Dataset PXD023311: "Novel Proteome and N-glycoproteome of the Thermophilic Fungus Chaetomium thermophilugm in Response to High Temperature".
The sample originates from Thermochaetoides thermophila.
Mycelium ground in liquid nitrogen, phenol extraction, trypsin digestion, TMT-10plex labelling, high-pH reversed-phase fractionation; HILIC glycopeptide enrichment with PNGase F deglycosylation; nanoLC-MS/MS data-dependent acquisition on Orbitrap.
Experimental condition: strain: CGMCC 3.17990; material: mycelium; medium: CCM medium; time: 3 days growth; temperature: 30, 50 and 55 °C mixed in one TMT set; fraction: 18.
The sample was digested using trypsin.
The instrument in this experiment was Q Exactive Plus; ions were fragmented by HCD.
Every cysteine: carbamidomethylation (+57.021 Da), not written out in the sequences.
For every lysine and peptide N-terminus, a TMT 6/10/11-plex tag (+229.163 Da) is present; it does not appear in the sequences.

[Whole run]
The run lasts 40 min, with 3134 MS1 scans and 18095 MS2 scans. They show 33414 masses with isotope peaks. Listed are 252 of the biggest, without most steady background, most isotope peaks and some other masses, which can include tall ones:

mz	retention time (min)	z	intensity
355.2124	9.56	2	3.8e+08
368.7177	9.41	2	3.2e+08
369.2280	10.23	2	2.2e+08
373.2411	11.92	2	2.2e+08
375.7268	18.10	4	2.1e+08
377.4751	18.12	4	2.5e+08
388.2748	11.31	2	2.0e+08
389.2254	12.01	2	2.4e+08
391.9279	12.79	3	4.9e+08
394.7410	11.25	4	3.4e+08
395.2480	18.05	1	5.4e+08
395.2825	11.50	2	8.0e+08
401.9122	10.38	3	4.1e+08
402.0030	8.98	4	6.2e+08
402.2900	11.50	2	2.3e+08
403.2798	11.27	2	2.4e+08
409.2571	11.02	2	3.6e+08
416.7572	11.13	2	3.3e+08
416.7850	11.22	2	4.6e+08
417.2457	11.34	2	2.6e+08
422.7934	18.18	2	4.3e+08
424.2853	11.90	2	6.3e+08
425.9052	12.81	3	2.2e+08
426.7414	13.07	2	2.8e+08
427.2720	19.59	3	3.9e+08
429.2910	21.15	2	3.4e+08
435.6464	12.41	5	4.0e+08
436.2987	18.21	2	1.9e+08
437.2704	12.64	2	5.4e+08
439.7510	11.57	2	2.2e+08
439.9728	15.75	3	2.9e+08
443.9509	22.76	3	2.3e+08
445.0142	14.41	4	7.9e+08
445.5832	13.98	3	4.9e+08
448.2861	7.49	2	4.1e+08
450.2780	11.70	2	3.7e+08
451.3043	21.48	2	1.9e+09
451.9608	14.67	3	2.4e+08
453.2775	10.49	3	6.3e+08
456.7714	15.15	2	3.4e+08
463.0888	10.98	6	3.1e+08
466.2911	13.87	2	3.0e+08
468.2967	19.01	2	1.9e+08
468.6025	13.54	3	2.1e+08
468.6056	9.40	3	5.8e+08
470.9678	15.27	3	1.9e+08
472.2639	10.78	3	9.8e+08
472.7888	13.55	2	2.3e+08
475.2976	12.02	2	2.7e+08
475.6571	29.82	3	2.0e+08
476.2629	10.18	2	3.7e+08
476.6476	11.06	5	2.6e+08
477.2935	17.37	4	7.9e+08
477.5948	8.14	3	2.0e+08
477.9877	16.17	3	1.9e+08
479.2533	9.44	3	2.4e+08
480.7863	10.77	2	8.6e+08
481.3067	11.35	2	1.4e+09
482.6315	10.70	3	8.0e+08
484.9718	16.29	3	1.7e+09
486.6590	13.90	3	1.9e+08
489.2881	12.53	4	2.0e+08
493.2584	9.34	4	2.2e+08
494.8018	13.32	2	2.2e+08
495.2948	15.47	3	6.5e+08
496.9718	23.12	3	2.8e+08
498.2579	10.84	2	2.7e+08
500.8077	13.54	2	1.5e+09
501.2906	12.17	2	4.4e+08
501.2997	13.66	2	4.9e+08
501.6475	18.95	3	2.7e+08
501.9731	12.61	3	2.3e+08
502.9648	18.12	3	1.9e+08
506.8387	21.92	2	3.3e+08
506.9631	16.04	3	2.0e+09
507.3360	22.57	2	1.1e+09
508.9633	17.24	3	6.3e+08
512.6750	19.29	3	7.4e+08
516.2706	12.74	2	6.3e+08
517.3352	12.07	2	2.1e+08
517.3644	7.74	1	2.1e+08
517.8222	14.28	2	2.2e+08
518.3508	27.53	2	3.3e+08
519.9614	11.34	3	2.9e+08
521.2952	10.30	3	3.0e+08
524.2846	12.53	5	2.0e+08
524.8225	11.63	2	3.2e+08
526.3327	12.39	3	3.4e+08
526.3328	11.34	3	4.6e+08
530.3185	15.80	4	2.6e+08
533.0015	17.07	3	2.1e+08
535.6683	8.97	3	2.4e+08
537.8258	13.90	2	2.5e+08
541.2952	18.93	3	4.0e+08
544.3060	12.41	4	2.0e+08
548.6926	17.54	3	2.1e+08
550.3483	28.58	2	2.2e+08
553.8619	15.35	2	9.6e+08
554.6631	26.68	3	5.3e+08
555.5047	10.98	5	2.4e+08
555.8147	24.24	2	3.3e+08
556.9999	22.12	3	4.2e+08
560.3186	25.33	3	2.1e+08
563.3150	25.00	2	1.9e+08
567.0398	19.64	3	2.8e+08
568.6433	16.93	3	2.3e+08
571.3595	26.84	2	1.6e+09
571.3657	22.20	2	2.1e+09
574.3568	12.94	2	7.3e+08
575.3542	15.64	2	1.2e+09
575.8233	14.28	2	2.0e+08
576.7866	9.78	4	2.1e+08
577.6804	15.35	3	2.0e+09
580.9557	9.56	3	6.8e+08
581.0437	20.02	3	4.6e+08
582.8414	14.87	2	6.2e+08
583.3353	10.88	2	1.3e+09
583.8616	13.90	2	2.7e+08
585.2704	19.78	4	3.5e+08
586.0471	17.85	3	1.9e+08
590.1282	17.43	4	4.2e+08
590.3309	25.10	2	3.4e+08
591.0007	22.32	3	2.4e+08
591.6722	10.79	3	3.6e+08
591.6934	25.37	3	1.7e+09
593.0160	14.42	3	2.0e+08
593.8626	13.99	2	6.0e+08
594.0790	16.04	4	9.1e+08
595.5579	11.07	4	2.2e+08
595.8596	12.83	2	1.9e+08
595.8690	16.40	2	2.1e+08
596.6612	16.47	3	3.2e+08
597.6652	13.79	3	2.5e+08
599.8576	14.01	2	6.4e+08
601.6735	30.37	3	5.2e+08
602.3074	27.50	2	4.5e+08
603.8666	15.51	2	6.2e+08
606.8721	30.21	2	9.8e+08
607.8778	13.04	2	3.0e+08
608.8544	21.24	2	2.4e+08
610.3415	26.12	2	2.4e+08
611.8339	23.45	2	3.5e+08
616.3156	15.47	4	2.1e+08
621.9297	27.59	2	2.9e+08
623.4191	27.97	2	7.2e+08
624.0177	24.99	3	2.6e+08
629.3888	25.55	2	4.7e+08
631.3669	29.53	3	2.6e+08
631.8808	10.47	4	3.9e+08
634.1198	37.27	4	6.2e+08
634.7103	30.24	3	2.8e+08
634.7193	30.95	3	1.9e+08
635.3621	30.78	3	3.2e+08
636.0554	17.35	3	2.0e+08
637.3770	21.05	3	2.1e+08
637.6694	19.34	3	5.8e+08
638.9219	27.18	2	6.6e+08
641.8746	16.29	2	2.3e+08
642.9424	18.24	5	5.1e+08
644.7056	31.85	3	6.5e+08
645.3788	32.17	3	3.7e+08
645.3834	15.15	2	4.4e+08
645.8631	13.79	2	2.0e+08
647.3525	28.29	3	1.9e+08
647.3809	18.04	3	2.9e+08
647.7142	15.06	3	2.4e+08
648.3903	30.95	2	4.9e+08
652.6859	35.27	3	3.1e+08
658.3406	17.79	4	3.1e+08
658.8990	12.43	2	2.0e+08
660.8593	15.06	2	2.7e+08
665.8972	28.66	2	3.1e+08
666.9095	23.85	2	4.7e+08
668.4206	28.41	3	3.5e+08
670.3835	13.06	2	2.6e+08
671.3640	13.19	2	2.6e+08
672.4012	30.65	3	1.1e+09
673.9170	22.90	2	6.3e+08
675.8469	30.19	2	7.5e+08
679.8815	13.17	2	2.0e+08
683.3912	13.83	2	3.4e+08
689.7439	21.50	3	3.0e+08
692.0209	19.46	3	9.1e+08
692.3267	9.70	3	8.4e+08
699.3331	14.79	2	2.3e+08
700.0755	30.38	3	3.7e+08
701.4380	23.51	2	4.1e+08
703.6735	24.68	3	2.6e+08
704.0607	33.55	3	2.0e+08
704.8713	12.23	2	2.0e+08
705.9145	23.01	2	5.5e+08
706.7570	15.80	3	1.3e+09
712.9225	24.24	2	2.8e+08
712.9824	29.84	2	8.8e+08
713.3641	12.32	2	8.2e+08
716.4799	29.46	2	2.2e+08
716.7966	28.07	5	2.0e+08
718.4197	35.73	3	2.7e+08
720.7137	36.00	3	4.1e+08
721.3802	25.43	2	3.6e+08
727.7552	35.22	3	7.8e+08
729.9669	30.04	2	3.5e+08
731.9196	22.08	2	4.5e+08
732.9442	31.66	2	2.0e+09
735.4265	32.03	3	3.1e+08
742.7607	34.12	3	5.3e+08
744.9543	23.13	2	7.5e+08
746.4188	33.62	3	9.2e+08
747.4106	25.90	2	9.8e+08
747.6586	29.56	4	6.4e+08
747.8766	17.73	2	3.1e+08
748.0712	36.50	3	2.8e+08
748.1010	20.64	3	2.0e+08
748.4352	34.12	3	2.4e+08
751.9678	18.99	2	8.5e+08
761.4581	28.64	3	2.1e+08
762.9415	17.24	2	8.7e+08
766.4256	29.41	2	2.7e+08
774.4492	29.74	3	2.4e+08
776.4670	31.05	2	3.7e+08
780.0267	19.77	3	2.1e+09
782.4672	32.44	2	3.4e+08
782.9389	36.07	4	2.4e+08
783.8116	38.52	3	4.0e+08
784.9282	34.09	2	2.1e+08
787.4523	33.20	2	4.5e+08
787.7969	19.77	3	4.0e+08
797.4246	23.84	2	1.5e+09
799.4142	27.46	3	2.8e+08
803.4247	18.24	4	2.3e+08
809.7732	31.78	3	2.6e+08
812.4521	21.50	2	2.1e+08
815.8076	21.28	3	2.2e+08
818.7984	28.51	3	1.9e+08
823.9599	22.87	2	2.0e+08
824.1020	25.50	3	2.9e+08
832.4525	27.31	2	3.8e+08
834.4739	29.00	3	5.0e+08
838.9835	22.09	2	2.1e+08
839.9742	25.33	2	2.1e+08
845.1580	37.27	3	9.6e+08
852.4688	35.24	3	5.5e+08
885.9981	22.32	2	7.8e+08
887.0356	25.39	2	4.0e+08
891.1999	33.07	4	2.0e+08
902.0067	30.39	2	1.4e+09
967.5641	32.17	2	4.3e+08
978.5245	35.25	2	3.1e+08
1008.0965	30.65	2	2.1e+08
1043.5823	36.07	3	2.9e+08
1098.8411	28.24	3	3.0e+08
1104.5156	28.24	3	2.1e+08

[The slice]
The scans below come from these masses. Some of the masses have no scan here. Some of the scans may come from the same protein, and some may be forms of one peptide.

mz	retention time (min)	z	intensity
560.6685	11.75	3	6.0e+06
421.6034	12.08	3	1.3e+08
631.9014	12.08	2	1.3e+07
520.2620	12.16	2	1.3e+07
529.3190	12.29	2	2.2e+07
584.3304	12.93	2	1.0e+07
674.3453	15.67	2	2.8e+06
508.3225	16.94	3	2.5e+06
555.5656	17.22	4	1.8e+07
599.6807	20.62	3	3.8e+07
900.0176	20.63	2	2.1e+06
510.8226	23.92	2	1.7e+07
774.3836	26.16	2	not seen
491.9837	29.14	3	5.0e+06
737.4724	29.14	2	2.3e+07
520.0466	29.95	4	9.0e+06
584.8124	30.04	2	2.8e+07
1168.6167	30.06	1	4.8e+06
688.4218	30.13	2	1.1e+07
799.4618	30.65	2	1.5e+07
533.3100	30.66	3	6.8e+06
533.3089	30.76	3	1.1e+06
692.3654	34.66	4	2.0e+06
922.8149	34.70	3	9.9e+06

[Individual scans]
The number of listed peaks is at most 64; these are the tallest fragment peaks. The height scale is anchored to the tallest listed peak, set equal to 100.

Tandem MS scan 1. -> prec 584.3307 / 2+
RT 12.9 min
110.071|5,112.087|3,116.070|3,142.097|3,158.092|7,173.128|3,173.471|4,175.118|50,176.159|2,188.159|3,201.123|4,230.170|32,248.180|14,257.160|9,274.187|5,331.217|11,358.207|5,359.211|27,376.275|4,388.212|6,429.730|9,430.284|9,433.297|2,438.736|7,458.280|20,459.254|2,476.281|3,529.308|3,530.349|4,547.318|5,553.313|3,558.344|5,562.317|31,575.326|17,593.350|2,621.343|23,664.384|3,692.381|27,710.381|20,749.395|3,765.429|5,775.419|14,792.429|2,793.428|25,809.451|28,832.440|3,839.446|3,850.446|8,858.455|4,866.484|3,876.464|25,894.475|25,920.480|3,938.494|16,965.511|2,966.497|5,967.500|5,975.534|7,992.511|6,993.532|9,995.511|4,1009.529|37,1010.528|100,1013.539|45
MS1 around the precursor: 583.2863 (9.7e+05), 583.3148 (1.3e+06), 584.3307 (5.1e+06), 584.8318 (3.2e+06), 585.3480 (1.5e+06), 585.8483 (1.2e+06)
Matched peaks: y1 +R (175.118); y2 +V (274.187); y4 +TT (476.281); y5 +A (547.318); y6 +Y (710.381); y7 +V (809.451); b1 +E (359.211); b2 +V (458.280); b3 +Y (621.343); b4 +A (692.381); b5 +T (793.428); b6 +T (894.475); y1-NH3 (158.092); y2-NH3 (257.160); y3-NH3 (358.207); y4-NH3 (459.254); y5-H2O (529.308); y7-NH3 (792.429); b5-H2O (775.419); b6-H2O (876.464); b7-H2O (975.534); a1 (331.217); a2 (430.284); a3 (593.350); a4 (664.384); a5 (765.429); a6 (866.484); precursor-H2O 2+ (575.326); TV-CO internal (173.128); TV internal (201.123); Imm-R-NH3 (112.087); intact tag (230.170)
Rank 1: EVYATTVR (prob. 99%)

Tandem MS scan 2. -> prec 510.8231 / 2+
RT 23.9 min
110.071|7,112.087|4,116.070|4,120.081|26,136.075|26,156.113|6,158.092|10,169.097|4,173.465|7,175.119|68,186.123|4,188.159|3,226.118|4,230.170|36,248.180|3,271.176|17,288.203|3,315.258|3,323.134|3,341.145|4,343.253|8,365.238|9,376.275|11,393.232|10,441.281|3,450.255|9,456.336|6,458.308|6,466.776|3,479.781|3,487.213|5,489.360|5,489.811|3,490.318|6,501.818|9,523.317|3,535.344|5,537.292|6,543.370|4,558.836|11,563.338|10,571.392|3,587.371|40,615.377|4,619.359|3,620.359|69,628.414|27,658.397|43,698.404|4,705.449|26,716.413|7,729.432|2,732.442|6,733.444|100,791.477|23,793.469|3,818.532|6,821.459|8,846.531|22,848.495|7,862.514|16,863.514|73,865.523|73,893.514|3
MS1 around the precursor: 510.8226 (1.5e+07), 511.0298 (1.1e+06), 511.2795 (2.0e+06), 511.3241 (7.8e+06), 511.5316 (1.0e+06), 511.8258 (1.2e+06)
Matched peaks: y1 +R (175.119); y2 +I (288.203); y4 +GL (458.308); y5 +L (571.392); y6 +G (628.414); b1 +Y (393.232); b2 +G (450.255); b3 +L (563.338); b4 +G (620.359); b5 +L (733.444); b6 +I (846.531); y1-NH3 (158.092); y2-NH3 (271.176); y4-NH3 (441.281); a1 (365.238); a3 (535.344); a5 (705.449); a6 (818.532); precursor-H2O 2+ (501.818); Imm-R-NH3 (112.087); Imm-Y (136.075); intact tag (230.170)
Rank 1: YGLGLIR (prob. 99%)

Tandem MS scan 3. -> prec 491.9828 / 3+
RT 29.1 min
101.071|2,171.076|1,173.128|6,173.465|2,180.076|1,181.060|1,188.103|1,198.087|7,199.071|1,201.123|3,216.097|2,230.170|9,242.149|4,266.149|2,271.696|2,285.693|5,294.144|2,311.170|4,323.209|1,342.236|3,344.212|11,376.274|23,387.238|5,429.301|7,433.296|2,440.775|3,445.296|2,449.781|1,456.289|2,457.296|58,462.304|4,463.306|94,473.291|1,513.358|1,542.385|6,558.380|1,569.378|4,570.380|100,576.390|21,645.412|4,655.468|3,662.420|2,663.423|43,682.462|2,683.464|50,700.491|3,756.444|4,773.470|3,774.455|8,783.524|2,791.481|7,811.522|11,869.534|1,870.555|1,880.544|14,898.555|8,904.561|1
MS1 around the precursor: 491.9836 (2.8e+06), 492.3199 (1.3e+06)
Matched peaks: y1 +K (376.274); y2 +S (463.306); y3 +L (576.390); y4 +S (663.423); y5 +Q (791.481); y6 +L (904.561); b1 +N (344.212); b2 +L (457.296); b3 +L (570.380); b4 +L (683.464); b5 +Q (811.522); b6 +S (898.555); y2-H2O (445.296); y3-H2O (558.380); y4-H2O (645.412); y4-H2O 2+ (323.209); y5-H2O (773.470); y5-NH3 (774.455); y5-H2O 2+ (387.238); b6-H2O (880.544); a2 (429.301); a3 (542.385); a4 (655.468); a5 (783.524); a6 (870.555); SL-CO internal (173.128); QS-CO internal (188.103); QS-H2O internal (198.087); SL internal (201.123); QS internal (216.097); LQ internal (242.149); Imm-Q (101.071); intact tag (230.170)
Rank 1: NLLLQSLSK (prob. 99%)

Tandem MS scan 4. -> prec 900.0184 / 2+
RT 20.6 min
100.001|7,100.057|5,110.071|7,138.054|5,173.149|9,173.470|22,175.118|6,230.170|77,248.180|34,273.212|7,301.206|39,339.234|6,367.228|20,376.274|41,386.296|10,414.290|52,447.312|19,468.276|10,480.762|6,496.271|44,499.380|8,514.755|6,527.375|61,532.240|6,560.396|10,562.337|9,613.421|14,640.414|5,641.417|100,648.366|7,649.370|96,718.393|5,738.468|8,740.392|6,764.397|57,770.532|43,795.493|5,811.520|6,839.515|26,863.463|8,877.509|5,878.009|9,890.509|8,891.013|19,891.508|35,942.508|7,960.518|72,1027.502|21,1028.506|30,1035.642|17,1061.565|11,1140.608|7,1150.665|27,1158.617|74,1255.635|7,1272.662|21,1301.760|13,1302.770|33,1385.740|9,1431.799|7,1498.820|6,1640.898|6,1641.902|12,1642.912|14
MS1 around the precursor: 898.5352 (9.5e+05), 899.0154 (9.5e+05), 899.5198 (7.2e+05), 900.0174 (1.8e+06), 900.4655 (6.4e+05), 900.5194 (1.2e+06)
Matched peaks: y1 +K (376.274); y2 +A (447.312); y3 +I (560.396); y5 +PI (770.532); y10 (1301.760); b1 +H (367.228); b2 +E (496.271); b4 +PF (740.392); b7 +ATD (1027.502); a1 (339.234); a2 (468.276); precursor-NH3 2+ (890.509); Imm-H (110.071); intact tag (230.170); precursor-NH3 2+ isotope (891.013); precursor-NH3 2+ 2nd isotope (891.508); b7 isotope (1028.506); y10 isotope (1302.770)
Rank 1: HEPFATDPIIAK isolated at M+2 (prob. 95%)
Looks chimeric with: ALLNPTPVNSGEK [z=2] - b2 (414.290); b3 (527.375); y3 (562.337); b4 (641.417); y4 (649.370); b5 (738.468); b6 (839.515); b8 (1035.642)

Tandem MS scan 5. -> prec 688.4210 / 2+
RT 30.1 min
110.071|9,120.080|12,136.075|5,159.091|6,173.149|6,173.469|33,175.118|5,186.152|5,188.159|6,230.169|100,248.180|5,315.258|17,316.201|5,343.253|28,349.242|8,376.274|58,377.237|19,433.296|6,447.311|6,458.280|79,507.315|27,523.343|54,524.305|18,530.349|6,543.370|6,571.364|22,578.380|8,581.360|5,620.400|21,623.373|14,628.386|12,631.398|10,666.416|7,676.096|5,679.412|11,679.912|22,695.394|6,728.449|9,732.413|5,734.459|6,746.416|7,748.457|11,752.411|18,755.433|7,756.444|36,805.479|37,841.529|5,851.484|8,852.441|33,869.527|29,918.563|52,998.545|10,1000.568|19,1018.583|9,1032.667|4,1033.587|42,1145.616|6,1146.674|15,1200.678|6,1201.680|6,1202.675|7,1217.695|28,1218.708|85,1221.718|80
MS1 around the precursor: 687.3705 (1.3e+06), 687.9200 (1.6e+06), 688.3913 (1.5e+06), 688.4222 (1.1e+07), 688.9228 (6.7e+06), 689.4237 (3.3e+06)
Matched peaks: y1 +K (376.274); y2 +M (507.315); y3 +L (620.400); y4 +Q (748.457); y5 +G (805.479); y6 +L (918.563); y7 +N[Deamidated] (1033.587); b1 +L (343.253); b2 +N[Deamidated] (458.280); b3 +L (571.364); b4 +G (628.386); b5 +Q (756.444); b6 +L (869.527); b7 +M (1000.568); a1 (315.258); a3 (543.370); a5 (728.449); a6 (841.529); precursor-H2O 2+ (679.412); precursor-NH3 2+ (679.912); intact tag (230.169)
Rank 1: LN[Deamidated]LGQLMK (prob. 99%)

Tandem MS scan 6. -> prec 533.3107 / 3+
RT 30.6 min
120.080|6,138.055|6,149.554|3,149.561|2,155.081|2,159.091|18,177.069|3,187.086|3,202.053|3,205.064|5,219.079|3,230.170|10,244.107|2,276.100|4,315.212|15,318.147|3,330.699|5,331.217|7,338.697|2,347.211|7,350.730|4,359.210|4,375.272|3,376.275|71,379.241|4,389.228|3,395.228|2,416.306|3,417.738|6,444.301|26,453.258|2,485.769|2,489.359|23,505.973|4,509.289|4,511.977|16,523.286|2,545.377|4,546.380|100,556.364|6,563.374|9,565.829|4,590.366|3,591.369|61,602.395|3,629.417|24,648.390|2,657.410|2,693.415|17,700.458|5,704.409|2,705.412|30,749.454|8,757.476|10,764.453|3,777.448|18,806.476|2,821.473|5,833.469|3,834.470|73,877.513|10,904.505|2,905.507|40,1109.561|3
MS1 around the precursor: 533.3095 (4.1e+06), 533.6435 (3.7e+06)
Matched peaks: y1 +K (376.275); y2 +L (489.359); y3 +G (546.380); y4 +M[Oxidation] (693.415); y4 2+ (347.211); y5 +A (764.453); y6 +G (821.473); b1 +T (331.217); b2 +L (444.301); b3 +F (591.369); b4 +W (777.448); b5 +G (834.470); b6 +A (905.507); b8 +M[Oxidation]G (1109.561); y4-CH4SO (629.417); y4-CH4SO 2+ (315.212); y4-NH3 2+ (338.697); y5-CH4SO (700.458); y6-CH4SO (757.476); a2 (416.306); a3 (563.374); a4 (749.454); a5 (806.476); a6 (877.513); precursor-CH4SO 3+ (511.977); M[Oxidation]G-CO internal (177.069); M[Oxidation]G internal (205.064); AM[Oxidation] internal (219.079); WG internal (244.107); GAM[Oxidation] internal (276.100); M[Oxidation]GL internal (318.147); Imm-F (120.080); Imm-W (159.091); intact tag (230.170)
Rank 1: TLFWGAM[Oxidation]GLK (prob. 99%)

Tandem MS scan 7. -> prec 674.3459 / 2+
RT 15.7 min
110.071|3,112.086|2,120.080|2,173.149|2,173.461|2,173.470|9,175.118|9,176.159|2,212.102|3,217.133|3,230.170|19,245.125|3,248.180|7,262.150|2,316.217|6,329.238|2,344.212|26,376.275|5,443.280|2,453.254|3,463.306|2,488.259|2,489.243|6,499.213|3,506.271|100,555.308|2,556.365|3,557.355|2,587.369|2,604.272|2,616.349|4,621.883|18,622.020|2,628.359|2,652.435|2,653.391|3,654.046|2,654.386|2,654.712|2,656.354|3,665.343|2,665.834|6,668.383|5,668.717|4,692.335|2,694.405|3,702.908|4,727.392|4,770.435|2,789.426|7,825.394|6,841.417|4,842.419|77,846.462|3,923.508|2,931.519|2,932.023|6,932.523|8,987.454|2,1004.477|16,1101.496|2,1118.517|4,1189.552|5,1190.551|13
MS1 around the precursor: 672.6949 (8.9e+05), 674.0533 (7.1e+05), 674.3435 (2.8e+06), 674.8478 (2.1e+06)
Matched peaks: y1 +R (175.118); y2 +S (262.150); y4 +PF (506.271); y6 +AD (692.335); y9 +PNT (1004.477); b1 +N (344.212); b3 +PN (555.308); b4 +T (656.354); b5 +A (727.392); b6 +D (842.419); y2-NH3 (245.125); y4-H2O (488.259); y4-NH3 (489.243); y5-NH3 (604.272); y9-NH3 (987.454); b6-NH3 (825.394); a1 (316.217); a4 (628.359); precursor-H2O 2+ (665.343); precursor-NH3 2+ (665.834); PN internal (212.102); PNTAD internal (499.213); Imm-R-NH3 (112.086); Imm-F (120.080); intact tag (230.170)
Rank 1: NPNTADPFSR (prob. 99%)

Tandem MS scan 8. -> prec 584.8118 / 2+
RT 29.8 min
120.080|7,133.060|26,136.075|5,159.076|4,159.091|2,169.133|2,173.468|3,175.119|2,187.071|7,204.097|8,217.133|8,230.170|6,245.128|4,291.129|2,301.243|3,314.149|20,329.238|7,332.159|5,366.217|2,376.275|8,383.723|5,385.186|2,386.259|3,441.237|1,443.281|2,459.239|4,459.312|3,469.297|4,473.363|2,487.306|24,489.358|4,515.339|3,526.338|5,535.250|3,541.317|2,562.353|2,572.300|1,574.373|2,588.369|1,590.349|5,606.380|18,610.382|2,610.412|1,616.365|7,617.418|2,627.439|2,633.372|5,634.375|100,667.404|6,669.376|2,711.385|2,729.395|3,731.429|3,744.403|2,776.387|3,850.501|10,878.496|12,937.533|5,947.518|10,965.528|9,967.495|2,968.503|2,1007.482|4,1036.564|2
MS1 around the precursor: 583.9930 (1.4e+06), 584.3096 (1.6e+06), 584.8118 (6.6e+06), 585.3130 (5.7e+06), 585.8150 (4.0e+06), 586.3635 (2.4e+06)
Matched peaks: y1 +N (133.060); y2 +A (204.097); y3 +S (291.129); y5 +PF (535.250); b1 +V (329.238); b2 +G (386.259); b3 +T (487.306); b4 +F (634.375); b5 +P (731.429); b6 +F (878.496); b7 +S (965.528); b8 +A (1036.564); y2-NH3 (187.071); b3-H2O (469.297); b4-H2O (616.365); b7-H2O (947.518); a1 (301.243); a3 (459.312); a4 (606.380); a6 (850.501); a7 (937.533); GT internal (159.076); FP-CO internal (217.133); FP internal (245.128); PFS-H2O internal (314.149); PFS internal (332.159); Imm-F (120.080); intact tag (230.170)
Rank 1: VGTFPFSAN (prob. 99%)

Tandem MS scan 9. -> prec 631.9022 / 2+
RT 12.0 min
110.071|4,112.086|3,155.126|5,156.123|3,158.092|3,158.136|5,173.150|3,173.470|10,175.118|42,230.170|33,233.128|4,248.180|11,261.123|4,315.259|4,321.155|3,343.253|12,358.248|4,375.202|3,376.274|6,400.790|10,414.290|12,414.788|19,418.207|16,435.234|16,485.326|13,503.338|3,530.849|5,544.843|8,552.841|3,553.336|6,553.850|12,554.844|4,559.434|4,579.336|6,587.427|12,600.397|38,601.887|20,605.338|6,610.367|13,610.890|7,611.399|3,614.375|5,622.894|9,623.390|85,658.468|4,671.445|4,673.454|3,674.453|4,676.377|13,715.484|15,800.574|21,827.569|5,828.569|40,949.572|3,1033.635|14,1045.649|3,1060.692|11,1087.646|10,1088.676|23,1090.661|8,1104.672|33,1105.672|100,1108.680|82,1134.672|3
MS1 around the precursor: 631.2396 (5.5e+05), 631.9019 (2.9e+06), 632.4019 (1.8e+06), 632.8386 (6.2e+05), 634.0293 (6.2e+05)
Matched peaks: y1 +R (175.118); y3 +PY (435.234); y5 +GI (605.338); y6 +A (676.377); b1 +K (587.427); b2 +A (658.468); b3 +G (715.484); b4 +I (828.569); b4 2+ (414.788); b6 +PY (1088.676); b6 2+ (544.843); y1-NH3 (158.092); y2-NH3 (321.155); y3-NH3 (418.207); a1 (559.434); a4 (800.574); a6 (1060.692); precursor-H2O 2+ (622.894); precursor-NH3 2+ (623.390); Imm-R-NH3 (112.086); intact tag (230.170)
Rank 1: KAGIPYR (prob. 95%)

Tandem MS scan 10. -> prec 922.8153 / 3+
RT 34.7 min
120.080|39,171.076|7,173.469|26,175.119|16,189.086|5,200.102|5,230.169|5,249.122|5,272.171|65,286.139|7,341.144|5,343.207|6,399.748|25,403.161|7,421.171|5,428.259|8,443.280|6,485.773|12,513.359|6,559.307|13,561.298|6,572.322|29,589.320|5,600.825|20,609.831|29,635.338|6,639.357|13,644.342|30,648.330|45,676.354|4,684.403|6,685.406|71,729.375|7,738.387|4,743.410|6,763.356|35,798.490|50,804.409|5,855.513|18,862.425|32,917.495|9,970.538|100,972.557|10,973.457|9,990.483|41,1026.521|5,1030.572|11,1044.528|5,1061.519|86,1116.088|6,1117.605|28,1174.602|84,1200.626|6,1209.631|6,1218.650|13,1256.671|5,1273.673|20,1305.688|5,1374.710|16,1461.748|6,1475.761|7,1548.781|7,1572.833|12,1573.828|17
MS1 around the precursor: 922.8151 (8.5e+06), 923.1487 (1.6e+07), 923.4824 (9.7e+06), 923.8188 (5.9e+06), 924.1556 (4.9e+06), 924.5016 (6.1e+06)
Matched peaks: y1 +R (175.119); y5 (561.298); y6 +S (648.330); y7 +D (763.356); y8 +V (862.425); y9 +Q (990.483); y10 +A (1061.519); y11 +I (1174.602); y12 +V (1273.673); y13 +T (1374.710); y14 +S (1461.748); y15 +S (1548.781); b3 +AAA (443.280); b4 +E (572.322); b5 +L (685.406); b6 +L (798.490); b7 +G (855.513); b8 +D (970.538); b9 +F (1117.605); b10 +T (1218.650); b11 +S (1305.688); y9-NH3 (973.457); b13-H2O (1475.761); TS-H2O internal (171.076); TS internal (189.086); AQ internal (200.102); FT internal (249.122); LGD internal (286.139); GDFT internal (421.171); Imm-F (120.080); intact tag (230.169)
Rank 1: AAAELLGDFTSSTVIAQVDSGSLER (prob. 99%)

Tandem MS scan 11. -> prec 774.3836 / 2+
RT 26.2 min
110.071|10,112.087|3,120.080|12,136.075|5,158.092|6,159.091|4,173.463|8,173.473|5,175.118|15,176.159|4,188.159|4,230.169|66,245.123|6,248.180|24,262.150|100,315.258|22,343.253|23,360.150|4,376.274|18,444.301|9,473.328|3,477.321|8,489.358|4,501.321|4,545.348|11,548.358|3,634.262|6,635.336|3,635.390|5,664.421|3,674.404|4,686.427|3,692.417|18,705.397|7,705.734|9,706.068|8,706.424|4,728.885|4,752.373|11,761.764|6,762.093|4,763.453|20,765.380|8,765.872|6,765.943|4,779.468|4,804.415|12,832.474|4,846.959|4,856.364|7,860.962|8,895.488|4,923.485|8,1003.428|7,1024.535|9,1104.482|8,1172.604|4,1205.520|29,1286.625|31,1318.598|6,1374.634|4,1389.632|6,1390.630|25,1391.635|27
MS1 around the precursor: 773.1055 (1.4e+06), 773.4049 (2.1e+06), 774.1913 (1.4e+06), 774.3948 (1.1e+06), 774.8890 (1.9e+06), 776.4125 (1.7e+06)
Matched peaks: y1 +R (175.118); y2 +S (262.150); y7 (856.364); y8 +F (1003.428); y9 +T (1104.482); y10 +T (1205.520); b1 +I (343.253); b2 +T (444.301); b3 +T (545.348); b4 +F (692.417); b5 +A (763.453); b6 +C (923.485); b7 +T (1024.535); b9 +FD (1286.625); y1-NH3 (158.092); y2-NH3 (245.123); y3-NH3 (360.150); b4-H2O (674.404); a1 (315.258); a4 (664.421); a6 (895.488); precursor-H2O 2+ (765.380); precursor-NH3 2+ (765.872); Imm-R-NH3 (112.087); Imm-F (120.080); intact tag (230.169)
Rank 1: ITTFACTFDSR (prob. 90%)

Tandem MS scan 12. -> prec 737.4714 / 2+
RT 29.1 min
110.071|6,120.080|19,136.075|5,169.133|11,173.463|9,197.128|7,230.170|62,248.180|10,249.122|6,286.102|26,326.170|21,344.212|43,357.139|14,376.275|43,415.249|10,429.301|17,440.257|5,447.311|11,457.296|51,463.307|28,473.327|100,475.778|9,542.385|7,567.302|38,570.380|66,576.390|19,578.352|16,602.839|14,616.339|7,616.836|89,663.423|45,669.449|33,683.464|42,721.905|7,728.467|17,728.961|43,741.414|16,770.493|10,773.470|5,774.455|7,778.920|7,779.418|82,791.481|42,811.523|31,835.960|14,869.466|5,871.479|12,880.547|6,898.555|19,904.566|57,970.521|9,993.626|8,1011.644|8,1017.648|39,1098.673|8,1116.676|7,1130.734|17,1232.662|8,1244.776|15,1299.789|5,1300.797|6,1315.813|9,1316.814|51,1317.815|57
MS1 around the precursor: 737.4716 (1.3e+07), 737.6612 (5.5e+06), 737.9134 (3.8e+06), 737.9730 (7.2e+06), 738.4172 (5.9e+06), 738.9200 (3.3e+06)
The same neutral mass as scan 3, at another charge and at about the same time. Recurring here: that scan's b5, b6, y1, y2, y3, y4, y5 and y6.
Matched peaks: y1 +K (376.275); y2 +S (463.307); y3 +L (576.390); y4 +S (663.423); y5 +Q (791.481); y6 +L (904.566); y7 +L (1017.648); y8 +L (1130.734); b1 +N (344.212); b2 +L (457.296); b3 +L (570.380); b4 +L (683.464); b5 +Q (811.523); b6 +S (898.555); b7 +L (1011.644); b8 +S (1098.673); y5-H2O (773.470); y5-NH3 (774.455); b6-H2O (880.547); b7-H2O (993.626); a2 (429.301); a3 (542.385); precursor-H2O 2+ (728.467); precursor-NH3 2+ (728.961); intact tag (230.170)
Rank 1: NLLLQSLSK (prob. 99%)

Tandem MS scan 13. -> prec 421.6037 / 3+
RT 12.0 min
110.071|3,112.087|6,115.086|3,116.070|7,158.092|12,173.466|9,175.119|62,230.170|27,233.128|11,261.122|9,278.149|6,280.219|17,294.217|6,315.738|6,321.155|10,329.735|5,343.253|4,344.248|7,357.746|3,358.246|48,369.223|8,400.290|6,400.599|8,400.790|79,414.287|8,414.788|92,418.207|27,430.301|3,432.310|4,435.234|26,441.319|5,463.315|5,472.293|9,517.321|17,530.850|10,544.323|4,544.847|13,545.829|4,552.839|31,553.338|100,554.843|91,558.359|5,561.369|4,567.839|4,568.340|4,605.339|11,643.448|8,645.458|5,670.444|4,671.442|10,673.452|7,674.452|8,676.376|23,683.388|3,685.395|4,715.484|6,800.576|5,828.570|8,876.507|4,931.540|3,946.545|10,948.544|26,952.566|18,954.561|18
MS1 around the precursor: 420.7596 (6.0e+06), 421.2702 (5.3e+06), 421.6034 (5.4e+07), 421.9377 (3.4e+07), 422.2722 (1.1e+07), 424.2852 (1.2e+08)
Same neutral mass as scan 9, at another charge and at about the same time. Shared peaks include scan 9's b3, b4, b4 2+, b6 2+, y1, y3, y5 and y6.
Matched peaks: y1 +R (175.119); y3 +PY (435.234); y5 +GI (605.339); y6 +A (676.376); b1 2+ +K (294.217); b2 2+ +A (329.735); b3 +G (715.484); b3 2+ (358.246); b4 +I (828.570); b4 2+ (414.788); b5 2+ +P (463.315); b6 2+ +Y (544.847); y1-NH3 (158.092); y2-NH3 (321.155); y3-NH3 (418.207); a4 (800.576); Imm-R-NH3 (112.087); intact tag (230.170)
Rank 1: KAGIPYR (prob. 99%)

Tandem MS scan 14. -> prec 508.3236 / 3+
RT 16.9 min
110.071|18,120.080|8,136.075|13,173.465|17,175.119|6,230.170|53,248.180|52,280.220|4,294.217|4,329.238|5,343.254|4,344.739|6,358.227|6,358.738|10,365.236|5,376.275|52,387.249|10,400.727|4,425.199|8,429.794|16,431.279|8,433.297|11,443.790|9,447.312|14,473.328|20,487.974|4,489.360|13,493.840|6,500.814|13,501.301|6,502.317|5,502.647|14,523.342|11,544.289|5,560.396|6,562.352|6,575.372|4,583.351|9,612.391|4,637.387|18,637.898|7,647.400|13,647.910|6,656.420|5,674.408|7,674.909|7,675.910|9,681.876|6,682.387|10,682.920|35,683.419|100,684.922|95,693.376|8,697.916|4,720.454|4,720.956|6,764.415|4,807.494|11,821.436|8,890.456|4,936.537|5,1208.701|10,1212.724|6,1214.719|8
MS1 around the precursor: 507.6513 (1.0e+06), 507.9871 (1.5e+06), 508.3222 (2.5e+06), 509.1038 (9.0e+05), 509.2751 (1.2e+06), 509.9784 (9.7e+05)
Matched peaks: y1 +K (376.275); y2 +F (523.342); y3 +N (637.387); y5 +GI (807.494); y6 +Q[Deamidated] (936.537); b1 2+ +K (294.217); b2 2+ +Q[Deamidated] (358.738); b3 2+ +G (387.249); b4 2+ +I (443.790); b5 2+ +N (500.814); precursor-H2O 3+ (502.317); precursor-NH3 3+ (502.647); Imm-F (120.080); intact tag (230.170)
Rank 1: KQ[Deamidated]GINFK (prob. 99%)

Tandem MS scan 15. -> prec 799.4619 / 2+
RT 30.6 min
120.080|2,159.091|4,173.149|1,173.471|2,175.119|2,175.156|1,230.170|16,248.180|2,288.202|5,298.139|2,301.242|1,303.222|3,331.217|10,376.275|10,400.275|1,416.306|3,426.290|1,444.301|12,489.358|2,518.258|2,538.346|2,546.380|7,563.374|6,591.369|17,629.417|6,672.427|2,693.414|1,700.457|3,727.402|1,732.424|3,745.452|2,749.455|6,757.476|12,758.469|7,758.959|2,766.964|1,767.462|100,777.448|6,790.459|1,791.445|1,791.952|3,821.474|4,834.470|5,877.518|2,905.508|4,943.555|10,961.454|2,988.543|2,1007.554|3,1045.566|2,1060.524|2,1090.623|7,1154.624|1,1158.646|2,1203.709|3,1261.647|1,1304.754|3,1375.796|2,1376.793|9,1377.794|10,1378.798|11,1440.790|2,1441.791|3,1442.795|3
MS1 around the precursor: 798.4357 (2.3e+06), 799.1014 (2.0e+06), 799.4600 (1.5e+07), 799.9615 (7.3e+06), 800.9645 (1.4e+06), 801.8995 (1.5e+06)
The same neutral mass as scan 6, in a different charge state and at about the same time. The peaks in common include scan 6's b4, b5, b6, y1, y2, y3, y4 and y6.
Matched peaks: y1 +K (376.275); y2 +L (489.358); y3 +G (546.380); y4 +M[Oxidation] (693.414); y6 +GA (821.474); y7 +W (1007.554); y8 +F (1154.624); b1 +T (331.217); b2 +L (444.301); b3 +F (591.369); b4 +W (777.448); b5 +G (834.470); b6 +A (905.508); y4-CH4SO (629.417); y5-CH4SO (700.457); y6-CH4SO (757.476); y7-CH4SO (943.555); y8-CH4SO (1090.623); y9-CH4SO (1203.709); b2-H2O (426.290); b7-CH4SO (988.543); b8-CH4SO (1045.566); b9-CH4SO (1158.646); a1 (303.222); a2 (416.306); a3 (563.374); a4 (749.455); precursor-CH4SO 2+ (767.462); precursor-H2O 2+ (790.459); Imm-F (120.080); Imm-W (159.091); intact tag (230.170)
Rank 1: TLFWGAM[Oxidation]GLK (prob. 99%)

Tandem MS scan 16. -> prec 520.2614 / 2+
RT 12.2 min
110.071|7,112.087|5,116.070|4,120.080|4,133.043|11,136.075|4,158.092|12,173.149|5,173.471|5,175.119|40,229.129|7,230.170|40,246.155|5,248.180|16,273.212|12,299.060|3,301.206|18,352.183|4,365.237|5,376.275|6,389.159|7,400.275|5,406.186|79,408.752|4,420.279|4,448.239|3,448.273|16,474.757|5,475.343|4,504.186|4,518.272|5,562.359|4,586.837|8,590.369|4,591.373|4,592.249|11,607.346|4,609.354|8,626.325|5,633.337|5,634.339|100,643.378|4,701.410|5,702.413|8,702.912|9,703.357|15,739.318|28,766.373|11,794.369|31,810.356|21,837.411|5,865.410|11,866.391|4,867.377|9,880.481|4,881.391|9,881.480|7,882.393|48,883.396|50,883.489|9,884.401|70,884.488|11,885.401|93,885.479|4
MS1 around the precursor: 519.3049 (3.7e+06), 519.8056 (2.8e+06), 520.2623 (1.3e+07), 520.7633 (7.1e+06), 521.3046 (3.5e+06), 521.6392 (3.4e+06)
Matched peaks: y1 +R (175.119); y2 +A (246.155); y3 +C (406.186); y5 +AD (592.249); y6 +F (739.318); b1 +A (301.206); b2 +F (448.273); b4 +AD (634.339); b5 +C (794.369); b6 +A (865.410); y1-NH3 (158.092); y2-NH3 (229.129); y3-NH3 (389.159); y4-NH3 (504.186); a1 (273.212); a2 (420.279); a5 (766.373); a6 (837.411); Imm-R-NH3 (112.087); Imm-F (120.080); Imm-C(cam) (133.043); intact tag (230.170)
Rank 1: AFADCAR (prob. 98%)

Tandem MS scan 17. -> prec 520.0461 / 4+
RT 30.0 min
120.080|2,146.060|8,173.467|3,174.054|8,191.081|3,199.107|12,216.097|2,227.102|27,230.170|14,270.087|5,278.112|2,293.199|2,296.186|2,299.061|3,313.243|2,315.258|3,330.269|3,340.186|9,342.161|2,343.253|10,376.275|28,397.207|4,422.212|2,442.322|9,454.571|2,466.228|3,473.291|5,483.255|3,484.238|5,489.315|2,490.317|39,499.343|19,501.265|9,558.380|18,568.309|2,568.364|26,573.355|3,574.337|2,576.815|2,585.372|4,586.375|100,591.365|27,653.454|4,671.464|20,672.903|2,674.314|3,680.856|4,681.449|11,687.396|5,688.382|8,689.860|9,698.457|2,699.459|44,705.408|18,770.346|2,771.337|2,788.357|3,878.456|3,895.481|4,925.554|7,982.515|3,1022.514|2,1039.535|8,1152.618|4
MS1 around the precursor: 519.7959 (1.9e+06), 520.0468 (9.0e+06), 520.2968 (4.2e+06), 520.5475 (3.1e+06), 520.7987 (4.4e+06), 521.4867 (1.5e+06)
Matched peaks: none made
Rank 1: unidentified

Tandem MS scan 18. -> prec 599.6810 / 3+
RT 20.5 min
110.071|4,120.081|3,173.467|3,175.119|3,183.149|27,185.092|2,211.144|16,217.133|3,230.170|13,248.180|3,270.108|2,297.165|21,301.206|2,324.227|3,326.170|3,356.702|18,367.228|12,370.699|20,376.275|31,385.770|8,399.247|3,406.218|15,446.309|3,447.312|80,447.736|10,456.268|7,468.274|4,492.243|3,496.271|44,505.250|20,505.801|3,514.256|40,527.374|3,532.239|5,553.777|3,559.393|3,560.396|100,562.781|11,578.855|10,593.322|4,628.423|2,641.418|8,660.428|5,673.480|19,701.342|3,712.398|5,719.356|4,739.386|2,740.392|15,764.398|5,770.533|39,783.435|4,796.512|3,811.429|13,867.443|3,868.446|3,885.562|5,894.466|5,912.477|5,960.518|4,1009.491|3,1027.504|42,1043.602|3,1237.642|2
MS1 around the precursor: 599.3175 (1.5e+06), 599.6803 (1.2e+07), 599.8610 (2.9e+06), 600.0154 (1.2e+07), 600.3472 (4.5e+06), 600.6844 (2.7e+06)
Matched peaks: y1 +K (376.275); y2 +A (447.312); y3 +I (560.396); y4 +I (673.480); y5 +P (770.533); y5 2+ (385.770); y6 +D (885.562); b1 +H (367.228); b2 +E (496.271); b3 +P (593.322); b3 2+ (297.165); b4 +F (740.392); b4 2+ (370.699); b5 +A (811.429); b5 2+ (406.218); b6 +T (912.477); b7 +D (1027.504); b7 2+ (514.256); b8 2+ +P (562.781); b9 +I (1237.642); b6-H2O (894.466); b6-H2O 2+ (447.736); b7-H2O (1009.491); b7-H2O 2+ (505.250); b8-H2O 2+ (553.777); a2 (468.274); a4 (712.398); a5 (783.435); PI-CO internal (183.149); PI internal (211.144); PII internal (324.227); DPI internal (326.170); PFATD internal (532.239); Imm-H (110.071); Imm-F (120.081); intact tag (230.170)
Rank 1: HEPFATDPIIAK (prob. 99%)

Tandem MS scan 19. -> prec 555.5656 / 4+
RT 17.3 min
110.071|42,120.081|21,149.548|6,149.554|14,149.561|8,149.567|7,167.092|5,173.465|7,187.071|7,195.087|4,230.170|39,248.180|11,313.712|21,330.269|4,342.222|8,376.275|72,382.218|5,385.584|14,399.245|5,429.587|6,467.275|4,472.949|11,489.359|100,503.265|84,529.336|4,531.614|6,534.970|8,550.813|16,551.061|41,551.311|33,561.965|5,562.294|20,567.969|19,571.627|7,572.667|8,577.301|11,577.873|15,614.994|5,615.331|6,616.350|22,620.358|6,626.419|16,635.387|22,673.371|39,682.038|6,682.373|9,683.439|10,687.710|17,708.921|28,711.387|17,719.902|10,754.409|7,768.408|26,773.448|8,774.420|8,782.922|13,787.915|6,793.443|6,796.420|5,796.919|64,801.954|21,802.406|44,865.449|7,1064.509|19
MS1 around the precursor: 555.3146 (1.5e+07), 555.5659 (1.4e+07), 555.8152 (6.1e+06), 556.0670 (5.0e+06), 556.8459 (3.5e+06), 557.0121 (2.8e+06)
Matched peaks: y1 +K (376.275); y2 +L (489.359); y3 +H (626.419); y3 2+ (313.712); y4 +G (683.439); y4 2+ (342.222); y5 2+ +N (399.245); y6 2+ +K (577.873); y6 3+ (385.584); y7 2+ +D (635.387); y8 2+ +F (708.921); y8 3+ (472.949); y9 2+ +E (773.448); y10 2+ +G (801.954); y10 3+ (534.970); y11 3+ +I (572.667); b3 +TGD (503.265); b4 +I (616.350); b5 +G (673.371); b6 +E (802.406); b8 +FD (1064.509); b9 2+ +K (711.387); b10 2+ +N (768.408); b11 2+ +G (796.919); b12 2+ +H (865.449); b12 3+ (577.301); b13 3+ +L (614.994); y10-NH3 2+ (793.443); b11-H2O 2+ (787.915); a6 (774.420); precursor-H2O 4+ (550.813); precursor-NH3 4+ (551.061); GH-CO internal (167.092); GE internal (187.071); GH internal (195.087); FDK internal (620.358); Imm-H (110.071); Imm-F (120.081); intact tag (230.170); precursor-NH3 4+ isotope (551.311); b13 3+ isotope (615.331)
Rank 1: TGDIGEFDKNGHLK isolated at M+1 (prob. 99%)

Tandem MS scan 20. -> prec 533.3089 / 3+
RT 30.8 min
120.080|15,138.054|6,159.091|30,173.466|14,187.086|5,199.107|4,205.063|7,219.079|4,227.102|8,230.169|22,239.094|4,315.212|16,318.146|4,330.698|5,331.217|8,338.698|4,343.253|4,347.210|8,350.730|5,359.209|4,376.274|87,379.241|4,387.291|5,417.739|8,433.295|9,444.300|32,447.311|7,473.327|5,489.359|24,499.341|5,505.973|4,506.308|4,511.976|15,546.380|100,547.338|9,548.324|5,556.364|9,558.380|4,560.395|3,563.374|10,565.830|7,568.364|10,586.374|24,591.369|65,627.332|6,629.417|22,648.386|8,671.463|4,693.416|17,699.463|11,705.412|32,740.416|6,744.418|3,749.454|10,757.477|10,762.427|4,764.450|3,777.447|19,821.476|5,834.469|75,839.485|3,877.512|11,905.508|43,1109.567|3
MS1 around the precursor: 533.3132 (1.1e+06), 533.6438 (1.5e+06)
Same neutral mass as scan 15, at another charge and at about the same time. The peaks in common include scan 15's b4, b5, b6, y1, y2, y3, y4 and y6.
Matched peaks: y1 +K (376.274); y2 +L (489.359); y3 +G (546.380); y4 +M[Oxidation] (693.416); y4 2+ (347.210); y5 +A (764.450); y6 +G (821.476); b1 +T (331.217); b2 +L (444.300); b3 +F (591.369); b4 +W (777.447); b5 +G (834.469); b6 +A (905.508); b8 +M[Oxidation]G (1109.567); y4-CH4SO (629.417); y4-CH4SO 2+ (315.212); y4-NH3 2+ (338.698); y6-CH4SO (757.477); a3 (563.374); a4 (749.454); a6 (877.512); precursor-CH4SO 3+ (511.976); M[Oxidation]G internal (205.063); AM[Oxidation] internal (219.079); M[Oxidation]GL internal (318.146); Imm-F (120.080); Imm-W (159.091); intact tag (230.169)
Rank 1: TLFWGAM[Oxidation]GLK (prob. 99%)

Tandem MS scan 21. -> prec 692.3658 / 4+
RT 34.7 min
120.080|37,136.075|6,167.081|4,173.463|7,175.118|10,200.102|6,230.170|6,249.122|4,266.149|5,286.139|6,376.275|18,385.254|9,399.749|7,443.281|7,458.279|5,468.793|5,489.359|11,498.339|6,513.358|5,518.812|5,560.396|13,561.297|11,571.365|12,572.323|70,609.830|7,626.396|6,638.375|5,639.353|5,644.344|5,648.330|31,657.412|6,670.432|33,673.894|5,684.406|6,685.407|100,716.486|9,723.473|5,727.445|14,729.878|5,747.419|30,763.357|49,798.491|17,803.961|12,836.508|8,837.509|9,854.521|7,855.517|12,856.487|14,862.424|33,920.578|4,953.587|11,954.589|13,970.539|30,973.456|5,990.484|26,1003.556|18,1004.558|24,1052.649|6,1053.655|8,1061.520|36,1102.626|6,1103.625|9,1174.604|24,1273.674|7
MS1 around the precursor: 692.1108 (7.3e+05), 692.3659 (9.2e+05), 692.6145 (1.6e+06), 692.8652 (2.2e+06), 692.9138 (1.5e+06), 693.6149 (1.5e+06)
Same neutral mass as scan 10, at another charge and at about the same time. Shared peaks include that scan's y5, y6, y7, y8, y9, y10, y11 and y12.
Matched peaks: y1 +R (175.118); y5 (561.297); y6 +S (648.330); y7 +D (763.357); y8 +V (862.424); y9 +Q (990.484); y10 +A (1061.520); y11 +I (1174.604); y12 +V (1273.674); b3 +AAA (443.281); b4 +E (572.323); b5 +L (685.407); b6 +L (798.491); b7 +G (855.517); b8 +D (970.539); y9-NH3 (973.456); b7-H2O (837.509); a5 (657.412); AQ internal (200.102); FT internal (249.122); LGD internal (286.139); Imm-F (120.080); intact tag (230.170)
Rank 1: AAAELLGDFTSSTVIAQVDSGSLER (prob. 99%)

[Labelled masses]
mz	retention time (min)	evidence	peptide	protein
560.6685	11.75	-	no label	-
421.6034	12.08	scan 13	KAGIPYR	CTHT_0048590
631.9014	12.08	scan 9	KAGIPYR	CTHT_0048590
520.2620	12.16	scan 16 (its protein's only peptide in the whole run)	AFADCAR	COX assembly mitochondrial protein (G0SF29) (rests on one peptide)
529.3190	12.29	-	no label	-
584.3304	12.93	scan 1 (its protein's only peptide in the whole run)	EVYATTVR	RmlD-like substrate binding domain-containing protein (G0SAU5) (rests on one peptide)
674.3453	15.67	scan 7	NPNTADPFSR	Calcium channel YVC1-like C-terminal transmembrane domain-containing protein (G0S7D3)
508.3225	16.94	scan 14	KQ[Deamidated]GINFK	CTHT_0048590
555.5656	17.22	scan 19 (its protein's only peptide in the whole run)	TGDIGEFDKNGHLK isolated at M+1	AMP-dependent synthetase/ligase domain-containing protein (G0S3P9) (rests on one peptide)
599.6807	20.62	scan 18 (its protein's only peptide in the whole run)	HEPFATDPIIAK	Dienelactone hydrolase domain-containing protein (G0S3Z9) (rests on one peptide)
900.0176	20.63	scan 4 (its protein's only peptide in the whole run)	HEPFATDPIIAK isolated at M+2	Dienelactone hydrolase domain-containing protein (G0S3Z9) (rests on one peptide)
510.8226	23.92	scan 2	YGLGLIR	Uncharacterized protein (G0S3C6)
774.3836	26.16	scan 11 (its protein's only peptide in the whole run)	ITTFACTFDSR	COP9 signalosome complex subunit 3 N-terminal helical repeats domain-containing protein (G0SDH0) (rests on one peptide)
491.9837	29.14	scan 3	NLLLQSLSK	Calcium channel YVC1-like C-terminal transmembrane domain-containing protein (G0S7D3)
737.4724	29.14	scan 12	NLLLQSLSK	Calcium channel YVC1-like C-terminal transmembrane domain-containing protein (G0S7D3)
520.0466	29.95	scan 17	no label	-
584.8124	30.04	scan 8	VGTFPFSAN	CTHT_0048590
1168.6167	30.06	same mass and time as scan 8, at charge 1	VGTFPFSAN	CTHT_0048590
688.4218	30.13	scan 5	LN[Deamidated]LGQLMK	CTHT_0048590
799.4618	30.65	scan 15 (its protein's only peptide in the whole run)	TLFWGAM[Oxidation]GLK	AMP-dependent synthetase/ligase domain-containing protein (G0S3P9) (rests on one peptide)
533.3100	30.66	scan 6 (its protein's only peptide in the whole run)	TLFWGAM[Oxidation]GLK	AMP-dependent synthetase/ligase domain-containing protein (G0S3P9) (rests on one peptide)
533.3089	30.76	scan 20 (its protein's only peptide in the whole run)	TLFWGAM[Oxidation]GLK	AMP-dependent synthetase/ligase domain-containing protein (G0S3P9) (rests on one peptide)
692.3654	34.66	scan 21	AAAELLGDFTSSTVIAQVDSGSLER	Uncharacterized protein (G0S3C6)
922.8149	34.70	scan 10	AAAELLGDFTSSTVIAQVDSGSLER	Uncharacterized protein (G0S3C6)

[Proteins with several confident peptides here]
- Scans 2, 10 and 21: 2 peptides of Uncharacterized protein (CTHT_0020530, G0S3C6, Chaetomium thermophilum). These scans cover residues 381-387 and 520-544 of its 1033 residues.
- Scans 3, 7 and 12: 2 peptides of Calcium channel YVC1-like C-terminal transmembrane domain-containing protein (CTHT_0036450, G0S7D3, Chaetomium thermophilum). These scans cover residues 188-196 and 274-283 of its 721 residues.
- Scans 5, 8, 9, 13 and 14: 4 peptides of Dihydrolipoamide dehydrogenase (CTHT_0048590, G0SB20, Chaetomium thermophilum). These scans cover residues 115-122, 264-270 and 407-422 of its 504 residues.
- Scans 6, 15, 19 and 20: 2 peptides of AMP-dependent synthetase/ligase domain-containing protein (CTHT_0030170, G0S3P9, Chaetomium thermophilum). These scans cover residues 385-394 and 536-549 of its 694 residues.